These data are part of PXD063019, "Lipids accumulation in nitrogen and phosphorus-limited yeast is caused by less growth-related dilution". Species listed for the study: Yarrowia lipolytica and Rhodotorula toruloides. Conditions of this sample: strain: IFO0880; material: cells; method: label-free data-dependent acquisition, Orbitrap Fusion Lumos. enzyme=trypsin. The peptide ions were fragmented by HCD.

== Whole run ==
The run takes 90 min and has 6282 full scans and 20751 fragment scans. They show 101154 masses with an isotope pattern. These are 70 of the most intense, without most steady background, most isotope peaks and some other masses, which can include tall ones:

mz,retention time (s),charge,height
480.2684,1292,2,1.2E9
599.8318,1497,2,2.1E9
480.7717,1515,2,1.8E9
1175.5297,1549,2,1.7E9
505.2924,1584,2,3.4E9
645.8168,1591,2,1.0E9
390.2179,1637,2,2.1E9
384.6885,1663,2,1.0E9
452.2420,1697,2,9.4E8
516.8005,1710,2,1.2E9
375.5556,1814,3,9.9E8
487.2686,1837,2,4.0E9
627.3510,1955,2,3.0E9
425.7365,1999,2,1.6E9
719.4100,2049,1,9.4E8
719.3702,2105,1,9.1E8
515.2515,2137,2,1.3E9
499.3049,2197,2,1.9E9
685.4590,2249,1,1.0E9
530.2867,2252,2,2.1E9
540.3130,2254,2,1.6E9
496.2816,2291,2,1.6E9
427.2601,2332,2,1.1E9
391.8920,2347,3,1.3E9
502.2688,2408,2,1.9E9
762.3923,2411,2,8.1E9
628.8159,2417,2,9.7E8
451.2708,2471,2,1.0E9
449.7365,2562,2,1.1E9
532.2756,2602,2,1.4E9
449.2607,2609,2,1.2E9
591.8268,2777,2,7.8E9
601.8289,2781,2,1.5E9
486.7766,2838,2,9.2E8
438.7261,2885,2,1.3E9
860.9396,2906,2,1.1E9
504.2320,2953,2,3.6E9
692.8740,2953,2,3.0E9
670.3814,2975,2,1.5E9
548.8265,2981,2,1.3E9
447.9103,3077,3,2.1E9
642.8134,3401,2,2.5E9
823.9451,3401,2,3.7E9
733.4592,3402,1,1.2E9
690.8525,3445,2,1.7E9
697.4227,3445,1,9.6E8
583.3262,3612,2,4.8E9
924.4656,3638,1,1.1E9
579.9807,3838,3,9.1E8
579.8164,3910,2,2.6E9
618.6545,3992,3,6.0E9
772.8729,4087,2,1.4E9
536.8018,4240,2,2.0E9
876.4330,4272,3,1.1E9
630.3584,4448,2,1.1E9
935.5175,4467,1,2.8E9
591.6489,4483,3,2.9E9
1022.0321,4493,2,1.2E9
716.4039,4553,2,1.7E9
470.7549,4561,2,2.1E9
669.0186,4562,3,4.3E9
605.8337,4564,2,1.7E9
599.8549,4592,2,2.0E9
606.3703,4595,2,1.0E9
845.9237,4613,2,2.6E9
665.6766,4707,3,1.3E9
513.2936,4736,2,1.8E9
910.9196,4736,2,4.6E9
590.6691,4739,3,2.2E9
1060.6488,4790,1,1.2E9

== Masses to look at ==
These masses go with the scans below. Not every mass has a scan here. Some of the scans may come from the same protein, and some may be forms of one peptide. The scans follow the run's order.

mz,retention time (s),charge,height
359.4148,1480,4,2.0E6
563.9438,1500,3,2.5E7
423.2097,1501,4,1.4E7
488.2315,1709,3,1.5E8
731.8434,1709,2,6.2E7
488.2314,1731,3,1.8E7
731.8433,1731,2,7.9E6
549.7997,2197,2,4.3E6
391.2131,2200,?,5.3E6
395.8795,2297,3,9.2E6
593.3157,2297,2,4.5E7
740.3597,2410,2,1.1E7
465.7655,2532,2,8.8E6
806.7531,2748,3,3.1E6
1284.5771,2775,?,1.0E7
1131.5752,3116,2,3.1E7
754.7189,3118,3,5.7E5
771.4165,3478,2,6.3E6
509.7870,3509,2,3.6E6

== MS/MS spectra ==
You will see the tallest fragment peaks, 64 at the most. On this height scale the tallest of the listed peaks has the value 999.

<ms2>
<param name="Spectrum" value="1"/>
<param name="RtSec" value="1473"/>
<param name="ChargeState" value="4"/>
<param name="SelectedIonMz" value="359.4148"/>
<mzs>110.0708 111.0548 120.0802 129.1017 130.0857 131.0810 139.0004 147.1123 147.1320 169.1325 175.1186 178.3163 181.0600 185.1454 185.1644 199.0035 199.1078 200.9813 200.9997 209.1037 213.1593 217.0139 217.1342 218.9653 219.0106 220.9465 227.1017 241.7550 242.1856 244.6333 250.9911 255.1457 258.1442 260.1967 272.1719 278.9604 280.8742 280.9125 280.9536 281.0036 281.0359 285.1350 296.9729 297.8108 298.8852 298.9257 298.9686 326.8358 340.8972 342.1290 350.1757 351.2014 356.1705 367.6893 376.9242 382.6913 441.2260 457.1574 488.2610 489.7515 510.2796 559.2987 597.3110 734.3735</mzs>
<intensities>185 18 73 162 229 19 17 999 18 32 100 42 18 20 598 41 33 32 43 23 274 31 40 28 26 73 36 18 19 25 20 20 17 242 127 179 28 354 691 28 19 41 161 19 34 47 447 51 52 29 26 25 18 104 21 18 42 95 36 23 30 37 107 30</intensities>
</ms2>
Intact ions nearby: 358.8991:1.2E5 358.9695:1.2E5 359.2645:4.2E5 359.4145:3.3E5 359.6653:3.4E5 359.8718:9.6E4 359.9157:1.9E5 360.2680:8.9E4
Marked peaks: 175.1186 -> y1 +R | 272.1719 -> y2 +P | 510.2796 -> y4 +TH | 597.3110 -> y5 +S | 734.3735 -> y6 +H | 367.6893 -> y6^2+ | 441.2260 -> y7^2+ +F | 489.7515 -> y8^2+ +P | 326.8358 -> y8^3+ | 227.1017 -> b2 +PE | 342.1290 -> b3 +D | 457.1574 -> b4 +D | 255.1457 -> y2-NH3 | 199.1078 -> a2 | 110.0708 -> imm. H | 120.0802 -> imm. F
What it could be:
* PEDDPFHSTHPR 0.99

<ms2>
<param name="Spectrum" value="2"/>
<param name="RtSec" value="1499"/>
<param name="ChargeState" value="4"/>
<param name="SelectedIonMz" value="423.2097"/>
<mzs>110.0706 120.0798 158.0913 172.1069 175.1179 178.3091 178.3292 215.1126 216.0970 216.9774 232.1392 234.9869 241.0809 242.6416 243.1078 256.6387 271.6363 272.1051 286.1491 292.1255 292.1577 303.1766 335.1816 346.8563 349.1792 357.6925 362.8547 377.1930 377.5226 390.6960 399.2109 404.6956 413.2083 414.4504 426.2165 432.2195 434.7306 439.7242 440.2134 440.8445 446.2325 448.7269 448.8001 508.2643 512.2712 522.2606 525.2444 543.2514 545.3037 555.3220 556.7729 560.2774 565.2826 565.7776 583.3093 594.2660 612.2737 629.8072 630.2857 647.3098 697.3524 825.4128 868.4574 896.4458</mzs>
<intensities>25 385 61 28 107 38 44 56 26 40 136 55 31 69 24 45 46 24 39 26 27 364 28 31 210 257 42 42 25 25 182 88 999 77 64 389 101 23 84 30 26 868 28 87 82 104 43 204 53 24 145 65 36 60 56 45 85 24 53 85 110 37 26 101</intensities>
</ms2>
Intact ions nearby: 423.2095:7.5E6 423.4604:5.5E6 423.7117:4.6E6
Marked peaks: 175.1179 -> y1 +R | 232.1392 -> y2 +G | 303.1766 -> y3 +A | 432.2195 -> y4 +E | 560.2774 -> y5 +Q | 647.3098 -> y6 +S | 512.2712 -> b4 | 256.6387 -> b4^2+ | 583.3093 -> b5 +A | 292.1577 -> b5^2+ | 697.3524 -> b6 +N | 349.1792 -> b6^2+ | 825.4128 -> b7 +Q | 413.2083 -> b7^2+ | 896.4458 -> b8 +A | 448.7269 -> b8^2+ | 522.2606 -> b9^2+ +F | 565.7776 -> b10^2+ +S | 377.5226 -> b10^3+ | 629.8072 -> b11^2+ +Q | 158.0913 -> y1-NH3 | 215.1126 -> y2-NH3 | 286.1491 -> y3-NH3 | 543.2514 -> y5-NH3 | 271.6363 -> y5-H2O^2+ | 630.2857 -> y6-NH3 | 404.6956 -> b7-NH3^2+ | 439.7242 -> b8-H2O^2+ | 440.2134 -> b8-NH3^2+ | 556.7729 -> b10-H2O^2+ | 868.4574 -> a8 | 216.0970 -> int(SQ) | 243.1078 -> int(NQ) | 110.0706 -> imm. H | 120.0798 -> imm. F
What it could be:
* ARFHANQAFSQEAGR 0.99

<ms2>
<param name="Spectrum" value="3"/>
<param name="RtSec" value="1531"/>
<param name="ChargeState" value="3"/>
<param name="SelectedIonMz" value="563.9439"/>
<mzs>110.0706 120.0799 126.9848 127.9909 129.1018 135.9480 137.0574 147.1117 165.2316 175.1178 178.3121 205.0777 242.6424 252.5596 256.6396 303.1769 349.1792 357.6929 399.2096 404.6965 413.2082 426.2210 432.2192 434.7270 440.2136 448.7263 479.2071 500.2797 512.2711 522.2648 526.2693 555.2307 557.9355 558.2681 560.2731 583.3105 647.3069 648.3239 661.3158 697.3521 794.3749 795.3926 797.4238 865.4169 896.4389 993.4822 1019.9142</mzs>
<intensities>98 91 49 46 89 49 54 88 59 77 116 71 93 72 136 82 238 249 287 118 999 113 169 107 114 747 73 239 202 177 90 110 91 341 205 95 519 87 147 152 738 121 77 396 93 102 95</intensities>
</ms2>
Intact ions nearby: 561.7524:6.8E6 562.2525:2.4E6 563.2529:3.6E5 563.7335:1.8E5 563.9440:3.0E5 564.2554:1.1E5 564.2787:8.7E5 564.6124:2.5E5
The same neutral mass as scan 2, at another charge. Recurring here: scan 2's b8, b8^2+, b9^2+, y1, y3, y4, y5 and y6.
Marked peaks: 175.1178 -> y1 +R | 303.1769 -> y3 +AG | 432.2192 -> y4 +E | 560.2731 -> y5 +Q | 647.3069 -> y6 +S | 794.3749 -> y7 +F | 865.4169 -> y8 +A | 993.4822 -> y9 +Q | 512.2711 -> b4 | 256.6396 -> b4^2+ | 583.3105 -> b5 +A | 697.3521 -> b6 +N | 349.1792 -> b6^2+ | 413.2082 -> b7^2+ +Q | 896.4389 -> b8 +A | 448.7263 -> b8^2+ | 522.2648 -> b9^2+ +F | 404.6965 -> b7-NH3^2+ | 440.2136 -> b8-NH3^2+ | 557.9355 -> p-H2O^3+ | 558.2681 -> p-NH3^3+ | 110.0706 -> imm. H | 120.0799 -> imm. F
What it could be:
* ARFHANQAFSQEAGR 0.99

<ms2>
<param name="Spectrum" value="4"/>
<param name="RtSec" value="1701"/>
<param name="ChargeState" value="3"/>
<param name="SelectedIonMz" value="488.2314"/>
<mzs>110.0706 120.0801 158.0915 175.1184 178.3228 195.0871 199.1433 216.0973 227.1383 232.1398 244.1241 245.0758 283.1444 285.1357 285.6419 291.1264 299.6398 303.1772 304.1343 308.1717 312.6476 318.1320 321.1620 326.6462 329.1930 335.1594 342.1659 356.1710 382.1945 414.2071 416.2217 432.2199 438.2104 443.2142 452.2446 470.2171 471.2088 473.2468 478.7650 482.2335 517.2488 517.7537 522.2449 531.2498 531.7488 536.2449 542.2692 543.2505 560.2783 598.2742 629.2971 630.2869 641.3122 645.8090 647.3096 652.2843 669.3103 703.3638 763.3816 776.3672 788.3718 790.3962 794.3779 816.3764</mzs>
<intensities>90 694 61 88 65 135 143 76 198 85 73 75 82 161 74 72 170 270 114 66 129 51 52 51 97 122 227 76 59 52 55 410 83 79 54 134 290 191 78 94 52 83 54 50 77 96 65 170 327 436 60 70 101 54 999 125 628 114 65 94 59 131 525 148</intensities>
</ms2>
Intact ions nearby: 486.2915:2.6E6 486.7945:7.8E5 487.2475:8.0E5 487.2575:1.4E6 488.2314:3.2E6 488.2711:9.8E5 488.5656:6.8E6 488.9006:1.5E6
Compared with scan 2, this peptide measures about 227.14 Da lighter. Recurring here: scan 2's y1, y2, y3, y4, y5 and y6. Shifted by that mass, divided by the ion's charge: scan 2's b4 to 285.1357 (b2 here), b5 to 356.1710 (b3 here), b6 to 470.2171 (b4 here), b7 to 598.2742 (b5 here), b7^2+ to 299.6398 (b5^2+ here).
Marked peaks: 175.1184 -> y1 +R | 232.1398 -> y2 +G | 303.1772 -> y3 +A | 432.2199 -> y4 +E | 560.2783 -> y5 +Q | 647.3096 -> y6 +S | 794.3779 -> y7 +F | 285.1357 -> b2 +FH | 356.1710 -> b3 +A | 470.2171 -> b4 +N | 598.2742 -> b5 +Q | 299.6398 -> b5^2+ | 669.3103 -> b6 +A | 335.1594 -> b6^2+ | 816.3764 -> b7 +F | 158.0915 -> y1-NH3 | 414.2071 -> y4-H2O | 542.2692 -> y5-H2O | 543.2505 -> y5-NH3 | 629.2971 -> y6-H2O | 630.2869 -> y6-NH3 | 776.3672 -> y7-H2O | 291.1264 -> b5-NH3^2+ | 652.2843 -> b6-NH3 | 326.6462 -> b6-NH3^2+ | 641.3122 -> a6 | 216.0973 -> int(SQ) | 110.0706 -> imm. H | 120.0801 -> imm. F
What it could be:
* FHANQAFSQEAGR 0.99

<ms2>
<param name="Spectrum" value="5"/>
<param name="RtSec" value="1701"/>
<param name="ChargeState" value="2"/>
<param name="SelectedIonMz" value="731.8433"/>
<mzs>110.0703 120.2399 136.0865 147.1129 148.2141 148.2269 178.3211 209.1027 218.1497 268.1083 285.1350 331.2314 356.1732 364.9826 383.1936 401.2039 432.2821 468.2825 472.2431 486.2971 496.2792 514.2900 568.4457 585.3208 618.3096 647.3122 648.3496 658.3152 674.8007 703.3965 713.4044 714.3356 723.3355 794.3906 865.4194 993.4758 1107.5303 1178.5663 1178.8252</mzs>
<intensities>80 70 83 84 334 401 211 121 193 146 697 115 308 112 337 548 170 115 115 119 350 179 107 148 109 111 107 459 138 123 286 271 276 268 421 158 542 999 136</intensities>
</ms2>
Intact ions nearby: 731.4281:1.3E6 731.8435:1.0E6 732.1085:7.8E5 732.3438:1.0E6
The same neutral mass as scan 4, in a different charge state and at about the same time. The peaks in common include scan 4's b2, b3, y6 and y7.
Marked peaks: 647.3122 -> y6 | 794.3906 -> y7 +F | 865.4194 -> y8 +A | 993.4758 -> y9 +Q | 1107.5303 -> y10 +N | 1178.5663 -> y11 +A | 658.3152 -> y12^2+ +H | 285.1350 -> b2 +FH | 356.1732 -> b3 +A | 723.3355 -> p-NH3^2+ | 209.1027 -> int(HA) | 110.0703 -> imm. H
What it could be:
* FHANQAFSQEAGR 0.99

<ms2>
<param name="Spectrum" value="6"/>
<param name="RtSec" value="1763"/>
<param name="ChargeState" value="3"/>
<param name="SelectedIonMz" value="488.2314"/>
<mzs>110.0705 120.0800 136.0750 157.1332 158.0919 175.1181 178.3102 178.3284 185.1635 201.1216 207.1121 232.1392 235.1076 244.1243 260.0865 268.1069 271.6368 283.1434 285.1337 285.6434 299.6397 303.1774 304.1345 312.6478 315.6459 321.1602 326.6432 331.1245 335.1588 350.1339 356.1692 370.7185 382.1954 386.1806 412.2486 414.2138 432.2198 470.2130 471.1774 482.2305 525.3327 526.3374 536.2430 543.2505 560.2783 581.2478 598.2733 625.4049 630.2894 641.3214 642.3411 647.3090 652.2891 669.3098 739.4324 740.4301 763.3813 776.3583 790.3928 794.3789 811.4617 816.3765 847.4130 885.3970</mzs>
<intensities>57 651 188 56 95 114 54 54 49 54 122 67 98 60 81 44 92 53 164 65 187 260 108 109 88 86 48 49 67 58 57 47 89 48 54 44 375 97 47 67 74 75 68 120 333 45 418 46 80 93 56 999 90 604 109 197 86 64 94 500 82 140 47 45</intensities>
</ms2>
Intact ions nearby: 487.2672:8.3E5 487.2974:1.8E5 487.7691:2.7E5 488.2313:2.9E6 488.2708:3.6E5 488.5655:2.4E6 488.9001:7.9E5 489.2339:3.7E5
Same precursor as scan 4. The peaks in common include that scan's b7, y1, y2, y3, y4, y5, y6 and y7.
Marked peaks: 175.1181 -> y1 +R | 232.1392 -> y2 +G | 303.1774 -> y3 +A | 432.2198 -> y4 +E | 560.2783 -> y5 +Q | 647.3090 -> y6 +S | 794.3789 -> y7 +F | 285.1337 -> b2 +FH | 356.1692 -> b3 +A | 470.2130 -> b4 +N | 598.2733 -> b5 +Q | 299.6397 -> b5^2+ | 669.3098 -> b6 +A | 335.1588 -> b6^2+ | 816.3765 -> b7 +F | 158.0919 -> y1-NH3 | 543.2505 -> y5-NH3 | 271.6368 -> y5-H2O^2+ | 630.2894 -> y6-NH3 | 315.6459 -> y6-NH3^2+ | 581.2478 -> b5-NH3 | 652.2891 -> b6-NH3 | 326.6432 -> b6-NH3^2+ | 885.3970 -> b8-H2O | 482.2305 -> p-H2O^3+ | 207.1121 -> int(FS-CO) | 235.1076 -> int(FS) | 110.0705 -> imm. H | 120.0800 -> imm. F
What it could be:
* FHANQAFSQEAGR 0.99

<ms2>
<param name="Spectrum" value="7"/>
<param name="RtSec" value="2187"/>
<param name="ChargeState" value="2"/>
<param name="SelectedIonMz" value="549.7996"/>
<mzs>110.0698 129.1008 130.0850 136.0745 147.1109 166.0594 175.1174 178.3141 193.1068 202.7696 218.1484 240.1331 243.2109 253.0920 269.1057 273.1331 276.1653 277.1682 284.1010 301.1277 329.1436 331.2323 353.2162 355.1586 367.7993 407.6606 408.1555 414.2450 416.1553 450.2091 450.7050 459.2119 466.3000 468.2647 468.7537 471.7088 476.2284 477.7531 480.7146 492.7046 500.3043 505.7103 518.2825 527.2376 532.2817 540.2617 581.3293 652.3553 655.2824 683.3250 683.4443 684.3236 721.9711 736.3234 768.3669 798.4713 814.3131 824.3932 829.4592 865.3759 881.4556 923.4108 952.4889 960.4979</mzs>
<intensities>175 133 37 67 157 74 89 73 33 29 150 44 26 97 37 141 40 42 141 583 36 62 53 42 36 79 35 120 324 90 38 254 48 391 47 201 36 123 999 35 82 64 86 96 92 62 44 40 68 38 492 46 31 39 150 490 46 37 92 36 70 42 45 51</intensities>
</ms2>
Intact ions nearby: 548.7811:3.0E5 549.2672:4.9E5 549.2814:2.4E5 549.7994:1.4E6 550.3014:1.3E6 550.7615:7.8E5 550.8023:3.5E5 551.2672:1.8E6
Marked peaks: 147.1109 -> y1 +K | 218.1484 -> y2 +A | 331.2323 -> y3 +I | 683.4443 -> y7 | 798.4713 -> y8 +D | 468.2647 -> y9^2+ +H | 301.1277 -> b2 +YH | 416.1553 -> b3 +D | 655.2824 -> b6 +PAA | 768.3669 -> b7 +I | 881.4556 -> b8 +I | 952.4889 -> b9 +A | 129.1008 -> y1-H2O | 130.0850 -> y1-NH3 | 273.1331 -> a2 | 240.1331 -> int(PAA) | 253.0920 -> int(HD) | 353.2162 -> int(PAAI) | 355.1586 -> int(DPAA) | 466.3000 -> int(PAAII) | 110.0698 -> imm. H | 136.0745 -> imm. Y
What it could be:
* YHDPAAIIAK 0.99

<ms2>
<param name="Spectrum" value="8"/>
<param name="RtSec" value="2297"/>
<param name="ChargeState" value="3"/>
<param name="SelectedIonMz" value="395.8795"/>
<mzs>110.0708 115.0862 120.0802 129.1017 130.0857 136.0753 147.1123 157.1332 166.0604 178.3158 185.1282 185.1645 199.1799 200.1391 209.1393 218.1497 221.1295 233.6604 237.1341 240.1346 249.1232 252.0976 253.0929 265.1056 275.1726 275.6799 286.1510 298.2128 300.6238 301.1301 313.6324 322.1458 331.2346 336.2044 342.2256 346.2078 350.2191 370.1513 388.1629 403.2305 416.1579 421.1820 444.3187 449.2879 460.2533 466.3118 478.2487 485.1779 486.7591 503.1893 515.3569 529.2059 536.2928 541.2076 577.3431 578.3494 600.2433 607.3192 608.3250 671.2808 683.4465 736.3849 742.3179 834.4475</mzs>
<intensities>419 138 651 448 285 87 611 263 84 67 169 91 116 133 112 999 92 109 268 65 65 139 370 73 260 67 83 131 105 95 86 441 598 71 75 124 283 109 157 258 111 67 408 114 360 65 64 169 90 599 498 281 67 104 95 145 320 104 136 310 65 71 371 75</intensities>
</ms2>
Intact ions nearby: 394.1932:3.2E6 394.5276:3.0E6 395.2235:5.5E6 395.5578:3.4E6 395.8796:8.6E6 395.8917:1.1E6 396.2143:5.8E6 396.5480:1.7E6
Against scan 7, this peptide measures about 87.03 Da heavier. The peaks in common include that scan's y1, y2, y3 and y7. Shifted by that mass: scan 7's b2 to 388.1629 (b3 here), b3 to 503.1893 (b4 here), b6 to 742.3179 (b7 here).
Marked peaks: 147.1123 -> y1 +K | 218.1497 -> y2 +A | 331.2346 -> y3 +I | 444.3187 -> y4 +I | 515.3569 -> y5 +A | 683.4465 -> y7 +PA | 342.2256 -> y7^2+ | 388.1629 -> b3 +SYH | 503.1893 -> b4 +D | 252.0976 -> b4^2+ | 600.2433 -> b5 +P | 300.6238 -> b5^2+ | 671.2808 -> b6 +A | 742.3179 -> b7 +A | 129.1017 -> y1-H2O | 130.0857 -> y1-NH3 | 200.1391 -> y2-H2O | 370.1513 -> b3-H2O | 485.1779 -> b4-H2O | 157.1332 -> int(AI-CO) | 185.1282 -> int(AI) | 240.1346 -> int(PAA) | 253.0929 -> int(HD) | 298.2128 -> int(AII) | 301.1301 -> int(YH) | 416.1579 -> int(YHD) | 421.1820 -> int(HDPA) | 110.0708 -> imm. H | 136.0753 -> imm. Y
What it could be:
* SYHDPAAIIAK 0.99

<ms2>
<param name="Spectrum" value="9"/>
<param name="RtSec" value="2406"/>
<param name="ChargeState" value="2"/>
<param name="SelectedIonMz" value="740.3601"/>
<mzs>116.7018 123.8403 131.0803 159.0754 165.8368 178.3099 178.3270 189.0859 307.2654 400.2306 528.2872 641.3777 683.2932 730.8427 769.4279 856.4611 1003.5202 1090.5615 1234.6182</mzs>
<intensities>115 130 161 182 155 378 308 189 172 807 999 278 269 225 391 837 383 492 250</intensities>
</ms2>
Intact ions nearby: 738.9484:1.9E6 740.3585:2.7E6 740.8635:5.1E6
Marked peaks: 400.2306 -> y4 | 528.2872 -> y6 +GA | 641.3777 -> y7 +L | 769.4279 -> y8 +Q | 856.4611 -> y9 +S | 1003.5202 -> y10 +F | 1090.5615 -> y11 +S | 1234.6182 -> y13 +GS | 159.0754 -> b2 +SA | 131.0803 -> a2
What it could be:
* SASGSSFSQLGAPAGR 0.50
* SASGSSFSQIGAPAGR 0.50
The I/L forms fit the peaks equally well.

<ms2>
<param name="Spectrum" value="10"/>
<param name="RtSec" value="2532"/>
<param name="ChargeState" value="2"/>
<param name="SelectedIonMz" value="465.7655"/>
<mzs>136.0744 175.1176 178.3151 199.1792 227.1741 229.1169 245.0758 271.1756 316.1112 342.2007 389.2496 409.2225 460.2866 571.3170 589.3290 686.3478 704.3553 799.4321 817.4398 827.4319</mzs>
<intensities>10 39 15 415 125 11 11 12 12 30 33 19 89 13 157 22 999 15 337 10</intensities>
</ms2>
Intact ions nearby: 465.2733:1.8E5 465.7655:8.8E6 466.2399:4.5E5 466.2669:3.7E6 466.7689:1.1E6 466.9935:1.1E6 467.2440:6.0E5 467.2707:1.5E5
Marked peaks: 175.1176 -> y1 +R | 389.2496 -> y3 +TL | 460.2866 -> y4 +A | 589.3290 -> y5 +E | 704.3553 -> y6 +D | 817.4398 -> y7 +L | 409.2225 -> y7^2+ | 227.1741 -> b2 +IL | 342.2007 -> b3 +D | 271.1756 -> y2-NH3 | 571.3170 -> y5-H2O | 686.3478 -> y6-H2O | 799.4321 -> y7-H2O | 199.1792 -> a2 | 229.1169 -> int(LD) | 245.0758 -> int(DE) | 316.1112 -> int(DEA)
What it could be:
* ILDEATLR 0.99

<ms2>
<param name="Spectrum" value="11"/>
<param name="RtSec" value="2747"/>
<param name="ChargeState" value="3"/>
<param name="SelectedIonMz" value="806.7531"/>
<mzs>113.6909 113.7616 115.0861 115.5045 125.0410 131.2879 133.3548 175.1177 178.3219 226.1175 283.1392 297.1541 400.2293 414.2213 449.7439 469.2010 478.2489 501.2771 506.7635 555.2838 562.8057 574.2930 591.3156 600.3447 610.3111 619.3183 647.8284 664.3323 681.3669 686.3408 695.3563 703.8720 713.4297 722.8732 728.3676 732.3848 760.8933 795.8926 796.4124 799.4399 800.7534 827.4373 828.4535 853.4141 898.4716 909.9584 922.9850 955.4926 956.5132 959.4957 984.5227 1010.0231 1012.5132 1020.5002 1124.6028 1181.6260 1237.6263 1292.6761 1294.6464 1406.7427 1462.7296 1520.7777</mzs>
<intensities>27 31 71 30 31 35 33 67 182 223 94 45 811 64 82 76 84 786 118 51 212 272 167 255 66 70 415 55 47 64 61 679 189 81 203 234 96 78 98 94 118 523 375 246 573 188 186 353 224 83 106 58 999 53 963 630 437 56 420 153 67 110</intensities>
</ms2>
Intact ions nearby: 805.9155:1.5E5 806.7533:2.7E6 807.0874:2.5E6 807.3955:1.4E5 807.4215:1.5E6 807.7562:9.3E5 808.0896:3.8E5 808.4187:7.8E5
Marked peaks: 175.1177 -> y1 +R | 501.2771 -> y4 +TPQ | 600.3447 -> y5 +V | 713.4297 -> y6 +L | 828.4535 -> y7 +D | 956.5132 -> y8 +Q | 1124.6028 -> y10 +PA | 562.8057 -> y10^2+ | 1181.6260 -> y11 +G | 591.3156 -> y11^2+ | 1406.7427 -> y13 +PQ | 703.8720 -> y13^2+ | 732.3848 -> y14^2+ +G | 1520.7777 -> y15 +G | 760.8933 -> y15^2+ | 796.4124 -> y16^2+ +A | 922.9850 -> y19^2+ +PGV | 400.2293 -> b4 | 574.2930 -> b6 +SS | 728.3676 -> b8 +PG | 827.4373 -> b9 +V | 414.2213 -> b9^2+ | 898.4716 -> b10 +A | 449.7439 -> b10^2+ | 955.4926 -> b11 +G | 478.2489 -> b11^2+ | 1012.5132 -> b12 +G | 506.7635 -> b12^2+ | 555.2838 -> b13^2+ +P | 1237.6263 -> b14 +Q | 619.3183 -> b14^2+ | 1294.6464 -> b15 +G | 647.8284 -> b15^2+ | 1462.7296 -> b17 +PA | 853.4141 -> b19^2+ +QD | 909.9584 -> b20^2+ +L | 959.4957 -> b21^2+ +V | 1010.0231 -> b22^2+ +T | 695.3563 -> y13-NH3^2+ | 610.3111 -> b14-H2O^2+ | 722.8732 -> b17-H2O^2+ | 799.4399 -> a9 | 984.5227 -> a12 | 800.7534 -> p-H2O^3+ | 226.1175 -> int(PQ) | 283.1392 -> int(GPQ) | 297.1541 -> int(PAQ)
What it could be:
* RGSVSSPGVAGGPQGPAQDLVTPQR 0.99

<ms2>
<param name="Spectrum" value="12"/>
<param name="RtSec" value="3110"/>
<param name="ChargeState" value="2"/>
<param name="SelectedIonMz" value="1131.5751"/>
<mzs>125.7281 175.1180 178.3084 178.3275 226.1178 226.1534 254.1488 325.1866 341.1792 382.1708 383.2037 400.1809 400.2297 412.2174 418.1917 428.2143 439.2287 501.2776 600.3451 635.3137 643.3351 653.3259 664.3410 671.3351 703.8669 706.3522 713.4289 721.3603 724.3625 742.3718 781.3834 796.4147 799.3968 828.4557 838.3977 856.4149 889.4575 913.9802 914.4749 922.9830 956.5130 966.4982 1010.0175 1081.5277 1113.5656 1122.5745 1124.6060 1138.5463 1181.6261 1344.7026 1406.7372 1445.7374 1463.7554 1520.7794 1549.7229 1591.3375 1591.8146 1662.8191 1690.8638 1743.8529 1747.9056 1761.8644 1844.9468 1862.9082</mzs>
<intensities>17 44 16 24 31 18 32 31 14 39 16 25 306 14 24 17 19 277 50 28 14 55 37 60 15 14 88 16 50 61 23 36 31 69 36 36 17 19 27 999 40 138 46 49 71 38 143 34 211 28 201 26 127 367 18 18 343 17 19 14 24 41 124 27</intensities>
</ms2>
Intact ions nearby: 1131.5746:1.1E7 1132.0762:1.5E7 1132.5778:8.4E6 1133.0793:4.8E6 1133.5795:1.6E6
Relative to scan 11, the neutral mass is about 156.10 Da lighter. Recurring here: scan 11's y8, y10, y11, y13, y13^2+, y15, y16^2+ and y19^2+. Shifted by that mass: scan 11's b6 to 418.1917 (b5 here), b9 to 671.3351 (b8 here), b10 to 742.3718 (b9 here), b11 to 799.3968 (b10 here), b12 to 856.4149 (b11 here).
Marked peaks: 175.1180 -> y1 +R | 400.2297 -> y3 +PQ | 501.2776 -> y4 +T | 600.3451 -> y5 +V | 713.4289 -> y6 +L | 828.4557 -> y7 +D | 956.5130 -> y8 +Q | 1124.6060 -> y10 +PA | 1181.6261 -> y11 +G | 1406.7372 -> y13 +PQ | 703.8669 -> y13^2+ | 1463.7554 -> y14 +G | 1520.7794 -> y15 +G | 1591.8146 -> y16 +A | 796.4147 -> y16^2+ | 1747.9056 -> y18 +GV | 1844.9468 -> y19 +P | 922.9830 -> y19^2+ | 966.4982 -> y20^2+ +S | 1010.0175 -> y21^2+ +S | 418.1917 -> b5 | 671.3351 -> b8 +PGV | 742.3718 -> b9 +A | 799.3968 -> b10 +G | 856.4149 -> b11 +G | 1081.5277 -> b13 +PQ | 1138.5463 -> b14 +G | 1549.7229 -> b18 | 1662.8191 -> b19 +L | 1761.8644 -> b20 +V | 1862.9082 -> b21 +T | 383.2037 -> y3-NH3 | 1445.7374 -> y14-H2O | 913.9802 -> y19-H2O^2+ | 914.4749 -> y19-NH3^2+ | 226.1178 -> b3-H2O | 400.1809 -> b5-H2O | 653.3259 -> b8-H2O | 724.3625 -> b9-H2O | 781.3834 -> b10-H2O | 838.3977 -> b11-H2O | 1743.8529 -> b20-H2O | 643.3351 -> a8 | 1122.5745 -> p-H2O^2+ | 254.1488 -> int(PGV) | 325.1866 -> int(PGVA) | 341.1792 -> int(SPGV) | 428.2143 -> int(AQDL) | 439.2287 -> int(PGVAGG)
What it could be:
* GSVSSPGVAGGPQGPAQDLVTPQR 0.99

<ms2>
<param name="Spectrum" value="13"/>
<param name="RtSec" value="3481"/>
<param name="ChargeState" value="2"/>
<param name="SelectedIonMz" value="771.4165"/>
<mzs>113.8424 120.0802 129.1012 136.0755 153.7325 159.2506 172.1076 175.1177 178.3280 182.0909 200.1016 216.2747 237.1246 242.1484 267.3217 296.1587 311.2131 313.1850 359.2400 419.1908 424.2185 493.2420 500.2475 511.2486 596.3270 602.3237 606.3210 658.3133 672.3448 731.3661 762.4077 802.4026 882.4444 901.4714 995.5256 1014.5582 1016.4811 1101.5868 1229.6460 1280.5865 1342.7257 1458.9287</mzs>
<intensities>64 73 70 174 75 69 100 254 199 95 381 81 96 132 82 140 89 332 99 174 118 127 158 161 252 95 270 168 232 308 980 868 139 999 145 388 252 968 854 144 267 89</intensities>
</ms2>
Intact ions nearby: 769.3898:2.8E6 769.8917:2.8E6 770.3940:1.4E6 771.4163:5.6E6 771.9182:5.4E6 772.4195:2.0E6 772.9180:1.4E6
Marked peaks: 175.1177 -> y1 +R | 359.2400 -> y3 +AL | 602.3237 -> y5 +NE | 731.3661 -> y6 +E | 802.4026 -> y7 +A | 901.4714 -> y8 +V | 1014.5582 -> y9 +L | 1101.5868 -> y10 +S | 1229.6460 -> y11 +Q | 1342.7257 -> y12 +I | 200.1016 -> b2 +QA | 313.1850 -> b3 +I | 606.3210 -> y11-H2O^2+ | 182.0909 -> b2-H2O | 296.1587 -> b3-NH3 | 424.2185 -> b4-NH3 | 511.2486 -> b5-NH3 | 172.1076 -> a2 | 762.4077 -> p-H2O^2+ | 242.1484 -> int(IQ)
What it could be:
* QAIQSLVAENEALR 0.99

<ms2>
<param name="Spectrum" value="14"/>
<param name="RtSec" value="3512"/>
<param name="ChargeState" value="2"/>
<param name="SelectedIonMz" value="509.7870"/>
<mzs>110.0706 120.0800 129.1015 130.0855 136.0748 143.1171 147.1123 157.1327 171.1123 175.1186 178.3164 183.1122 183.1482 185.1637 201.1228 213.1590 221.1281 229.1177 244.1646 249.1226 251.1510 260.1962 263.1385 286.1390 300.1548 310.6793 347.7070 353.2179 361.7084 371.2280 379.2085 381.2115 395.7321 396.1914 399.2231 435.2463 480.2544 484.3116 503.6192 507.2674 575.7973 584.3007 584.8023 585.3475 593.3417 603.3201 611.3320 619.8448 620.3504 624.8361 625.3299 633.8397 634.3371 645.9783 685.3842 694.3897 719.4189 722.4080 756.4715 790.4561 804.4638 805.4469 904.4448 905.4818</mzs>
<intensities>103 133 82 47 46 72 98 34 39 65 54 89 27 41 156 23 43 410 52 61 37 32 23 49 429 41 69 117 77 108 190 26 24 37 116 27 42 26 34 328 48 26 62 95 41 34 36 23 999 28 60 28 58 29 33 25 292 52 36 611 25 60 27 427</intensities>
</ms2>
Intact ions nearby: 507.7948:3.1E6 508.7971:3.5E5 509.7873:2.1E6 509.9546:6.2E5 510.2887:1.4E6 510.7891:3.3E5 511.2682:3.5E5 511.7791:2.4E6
Marked peaks: 175.1186 -> y1 +R | 379.2085 -> y3 +GF | 507.2674 -> y4 +Q | 620.3504 -> y5 +L | 310.6793 -> y5^2+ | 719.4189 -> y6 +V | 790.4561 -> y7 +A | 395.7321 -> y7^2+ | 905.4818 -> y8 +D | 229.1177 -> b2 +LD | 300.1548 -> b3 +A | 399.2231 -> b4 +V | 603.3201 -> y5-NH3 | 381.2115 -> b4-H2O | 201.1228 -> a2 | 371.2280 -> a4 | 143.1171 -> int(AV-CO) | 171.1123 -> int(AV) | 185.1637 -> int(VL-CO) | 213.1590 -> int(VL) | 286.1390 -> int(DAV) | 120.0800 -> imm. F
What it could be:
* LDAVLQGFR 0.99

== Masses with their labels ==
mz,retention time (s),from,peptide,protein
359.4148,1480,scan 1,PEDDPFHSTHPR,Uncharacterized protein (A0A2T0A7K0)
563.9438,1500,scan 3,ARFHANQAFSQEAGR,BY PROTMAP: gi|472588334|gb|EMS25806.1| lupus La protein [Rhodosporidium toruloides NP11] gi|647396121|emb|CDR38144.1| RHTO0S03e04522g1_1 [Rhodosporidium toruloides] (A0A0K3C894)
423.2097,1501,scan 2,ARFHANQAFSQEAGR,BY PROTMAP: gi|472588334|gb|EMS25806.1| lupus La protein [Rhodosporidium toruloides NP11] gi|647396121|emb|CDR38144.1| RHTO0S03e04522g1_1 [Rhodosporidium toruloides] (A0A0K3C894)
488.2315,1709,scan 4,FHANQAFSQEAGR,BY PROTMAP: gi|472588334|gb|EMS25806.1| lupus La protein [Rhodosporidium toruloides NP11] gi|647396121|emb|CDR38144.1| RHTO0S03e04522g1_1 [Rhodosporidium toruloides] (A0A0K3C894)
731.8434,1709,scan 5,FHANQAFSQEAGR,BY PROTMAP: gi|472588334|gb|EMS25806.1| lupus La protein [Rhodosporidium toruloides NP11] gi|647396121|emb|CDR38144.1| RHTO0S03e04522g1_1 [Rhodosporidium toruloides] (A0A0K3C894)
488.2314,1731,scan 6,FHANQAFSQEAGR,BY PROTMAP: gi|472588334|gb|EMS25806.1| lupus La protein [Rhodosporidium toruloides NP11] gi|647396121|emb|CDR38144.1| RHTO0S03e04522g1_1 [Rhodosporidium toruloides] (A0A0K3C894)
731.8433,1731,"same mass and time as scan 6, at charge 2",FHANQAFSQEAGR,BY PROTMAP: gi|472588334|gb|EMS25806.1| lupus La protein [Rhodosporidium toruloides NP11] gi|647396121|emb|CDR38144.1| RHTO0S03e04522g1_1 [Rhodosporidium toruloides] (A0A0K3C894)
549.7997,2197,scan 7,YHDPAAIIAK,BY PROTMAP: gi|472588334|gb|EMS25806.1| lupus La protein [Rhodosporidium toruloides NP11] gi|647396121|emb|CDR38144.1| RHTO0S03e04522g1_1 [Rhodosporidium toruloides] (A0A0K3C894)
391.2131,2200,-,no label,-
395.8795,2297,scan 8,SYHDPAAIIAK,BY PROTMAP: gi|472588334|gb|EMS25806.1| lupus La protein [Rhodosporidium toruloides NP11] gi|647396121|emb|CDR38144.1| RHTO0S03e04522g1_1 [Rhodosporidium toruloides] (A0A0K3C894)
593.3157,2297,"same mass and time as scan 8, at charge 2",SYHDPAAIIAK,BY PROTMAP: gi|472588334|gb|EMS25806.1| lupus La protein [Rhodosporidium toruloides NP11] gi|647396121|emb|CDR38144.1| RHTO0S03e04522g1_1 [Rhodosporidium toruloides] (A0A0K3C894)
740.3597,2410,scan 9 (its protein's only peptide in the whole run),SASGSSFSQLGAPAGR (I or L uncertain),Uncharacterized protein (A0A0K3CRV8) (rests on one peptide)
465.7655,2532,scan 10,ILDEATLR,Uncharacterized protein (A0A2T0A7K0)
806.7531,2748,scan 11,RGSVSSPGVAGGPQGPAQDLVTPQR,Uncharacterized protein (A0A2T0A7K0)
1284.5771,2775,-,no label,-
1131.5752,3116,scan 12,GSVSSPGVAGGPQGPAQDLVTPQR,Uncharacterized protein (A0A2T0A7K0)
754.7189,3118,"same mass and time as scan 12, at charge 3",GSVSSPGVAGGPQGPAQDLVTPQR,Uncharacterized protein (A0A2T0A7K0)
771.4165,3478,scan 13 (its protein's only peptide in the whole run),QAIQSLVAENEALR,BY PROTMAP: gi|472582608|gb|EMS20286.1| bZIP transcription factor (AP-1) [Rhodosporidium toruloides NP11] gi|647399072|emb|CDR43478.1| RHTO0S08e02278g1_1 [Rhodosporidium toruloides] (A0A0K3CEF0) (rests on one peptide)
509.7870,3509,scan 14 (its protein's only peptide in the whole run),LDAVLQGFR,Exocyst complex component Sec8 (A0A0K3CDX6) (rests on one peptide)

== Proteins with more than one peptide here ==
- Scans 1, 10, 11 and 12: 4 peptides of Uncharacterized protein (AAT19DRAFT_15463, A0A2T0A7K0). These scans cover residues 61-85, 365-372 and 413-424 of its 721 residues.
- Scans 2, 3, 4, 5, 6, 7 and 8: 4 peptides of BY PROTMAP: gi|472588334|gb|EMS25806.1| lupus La protein [Rhodosporidium toruloides NP11] gi|647396121|emb|CDR38144.1| RHTO0S03e04522g1_1 [Rhodosporidium toruloides] (FGENESH: predicted gene_1.683, A0A0K3C894). These scans cover residues 41-51 and 520-534 of its 565 residues.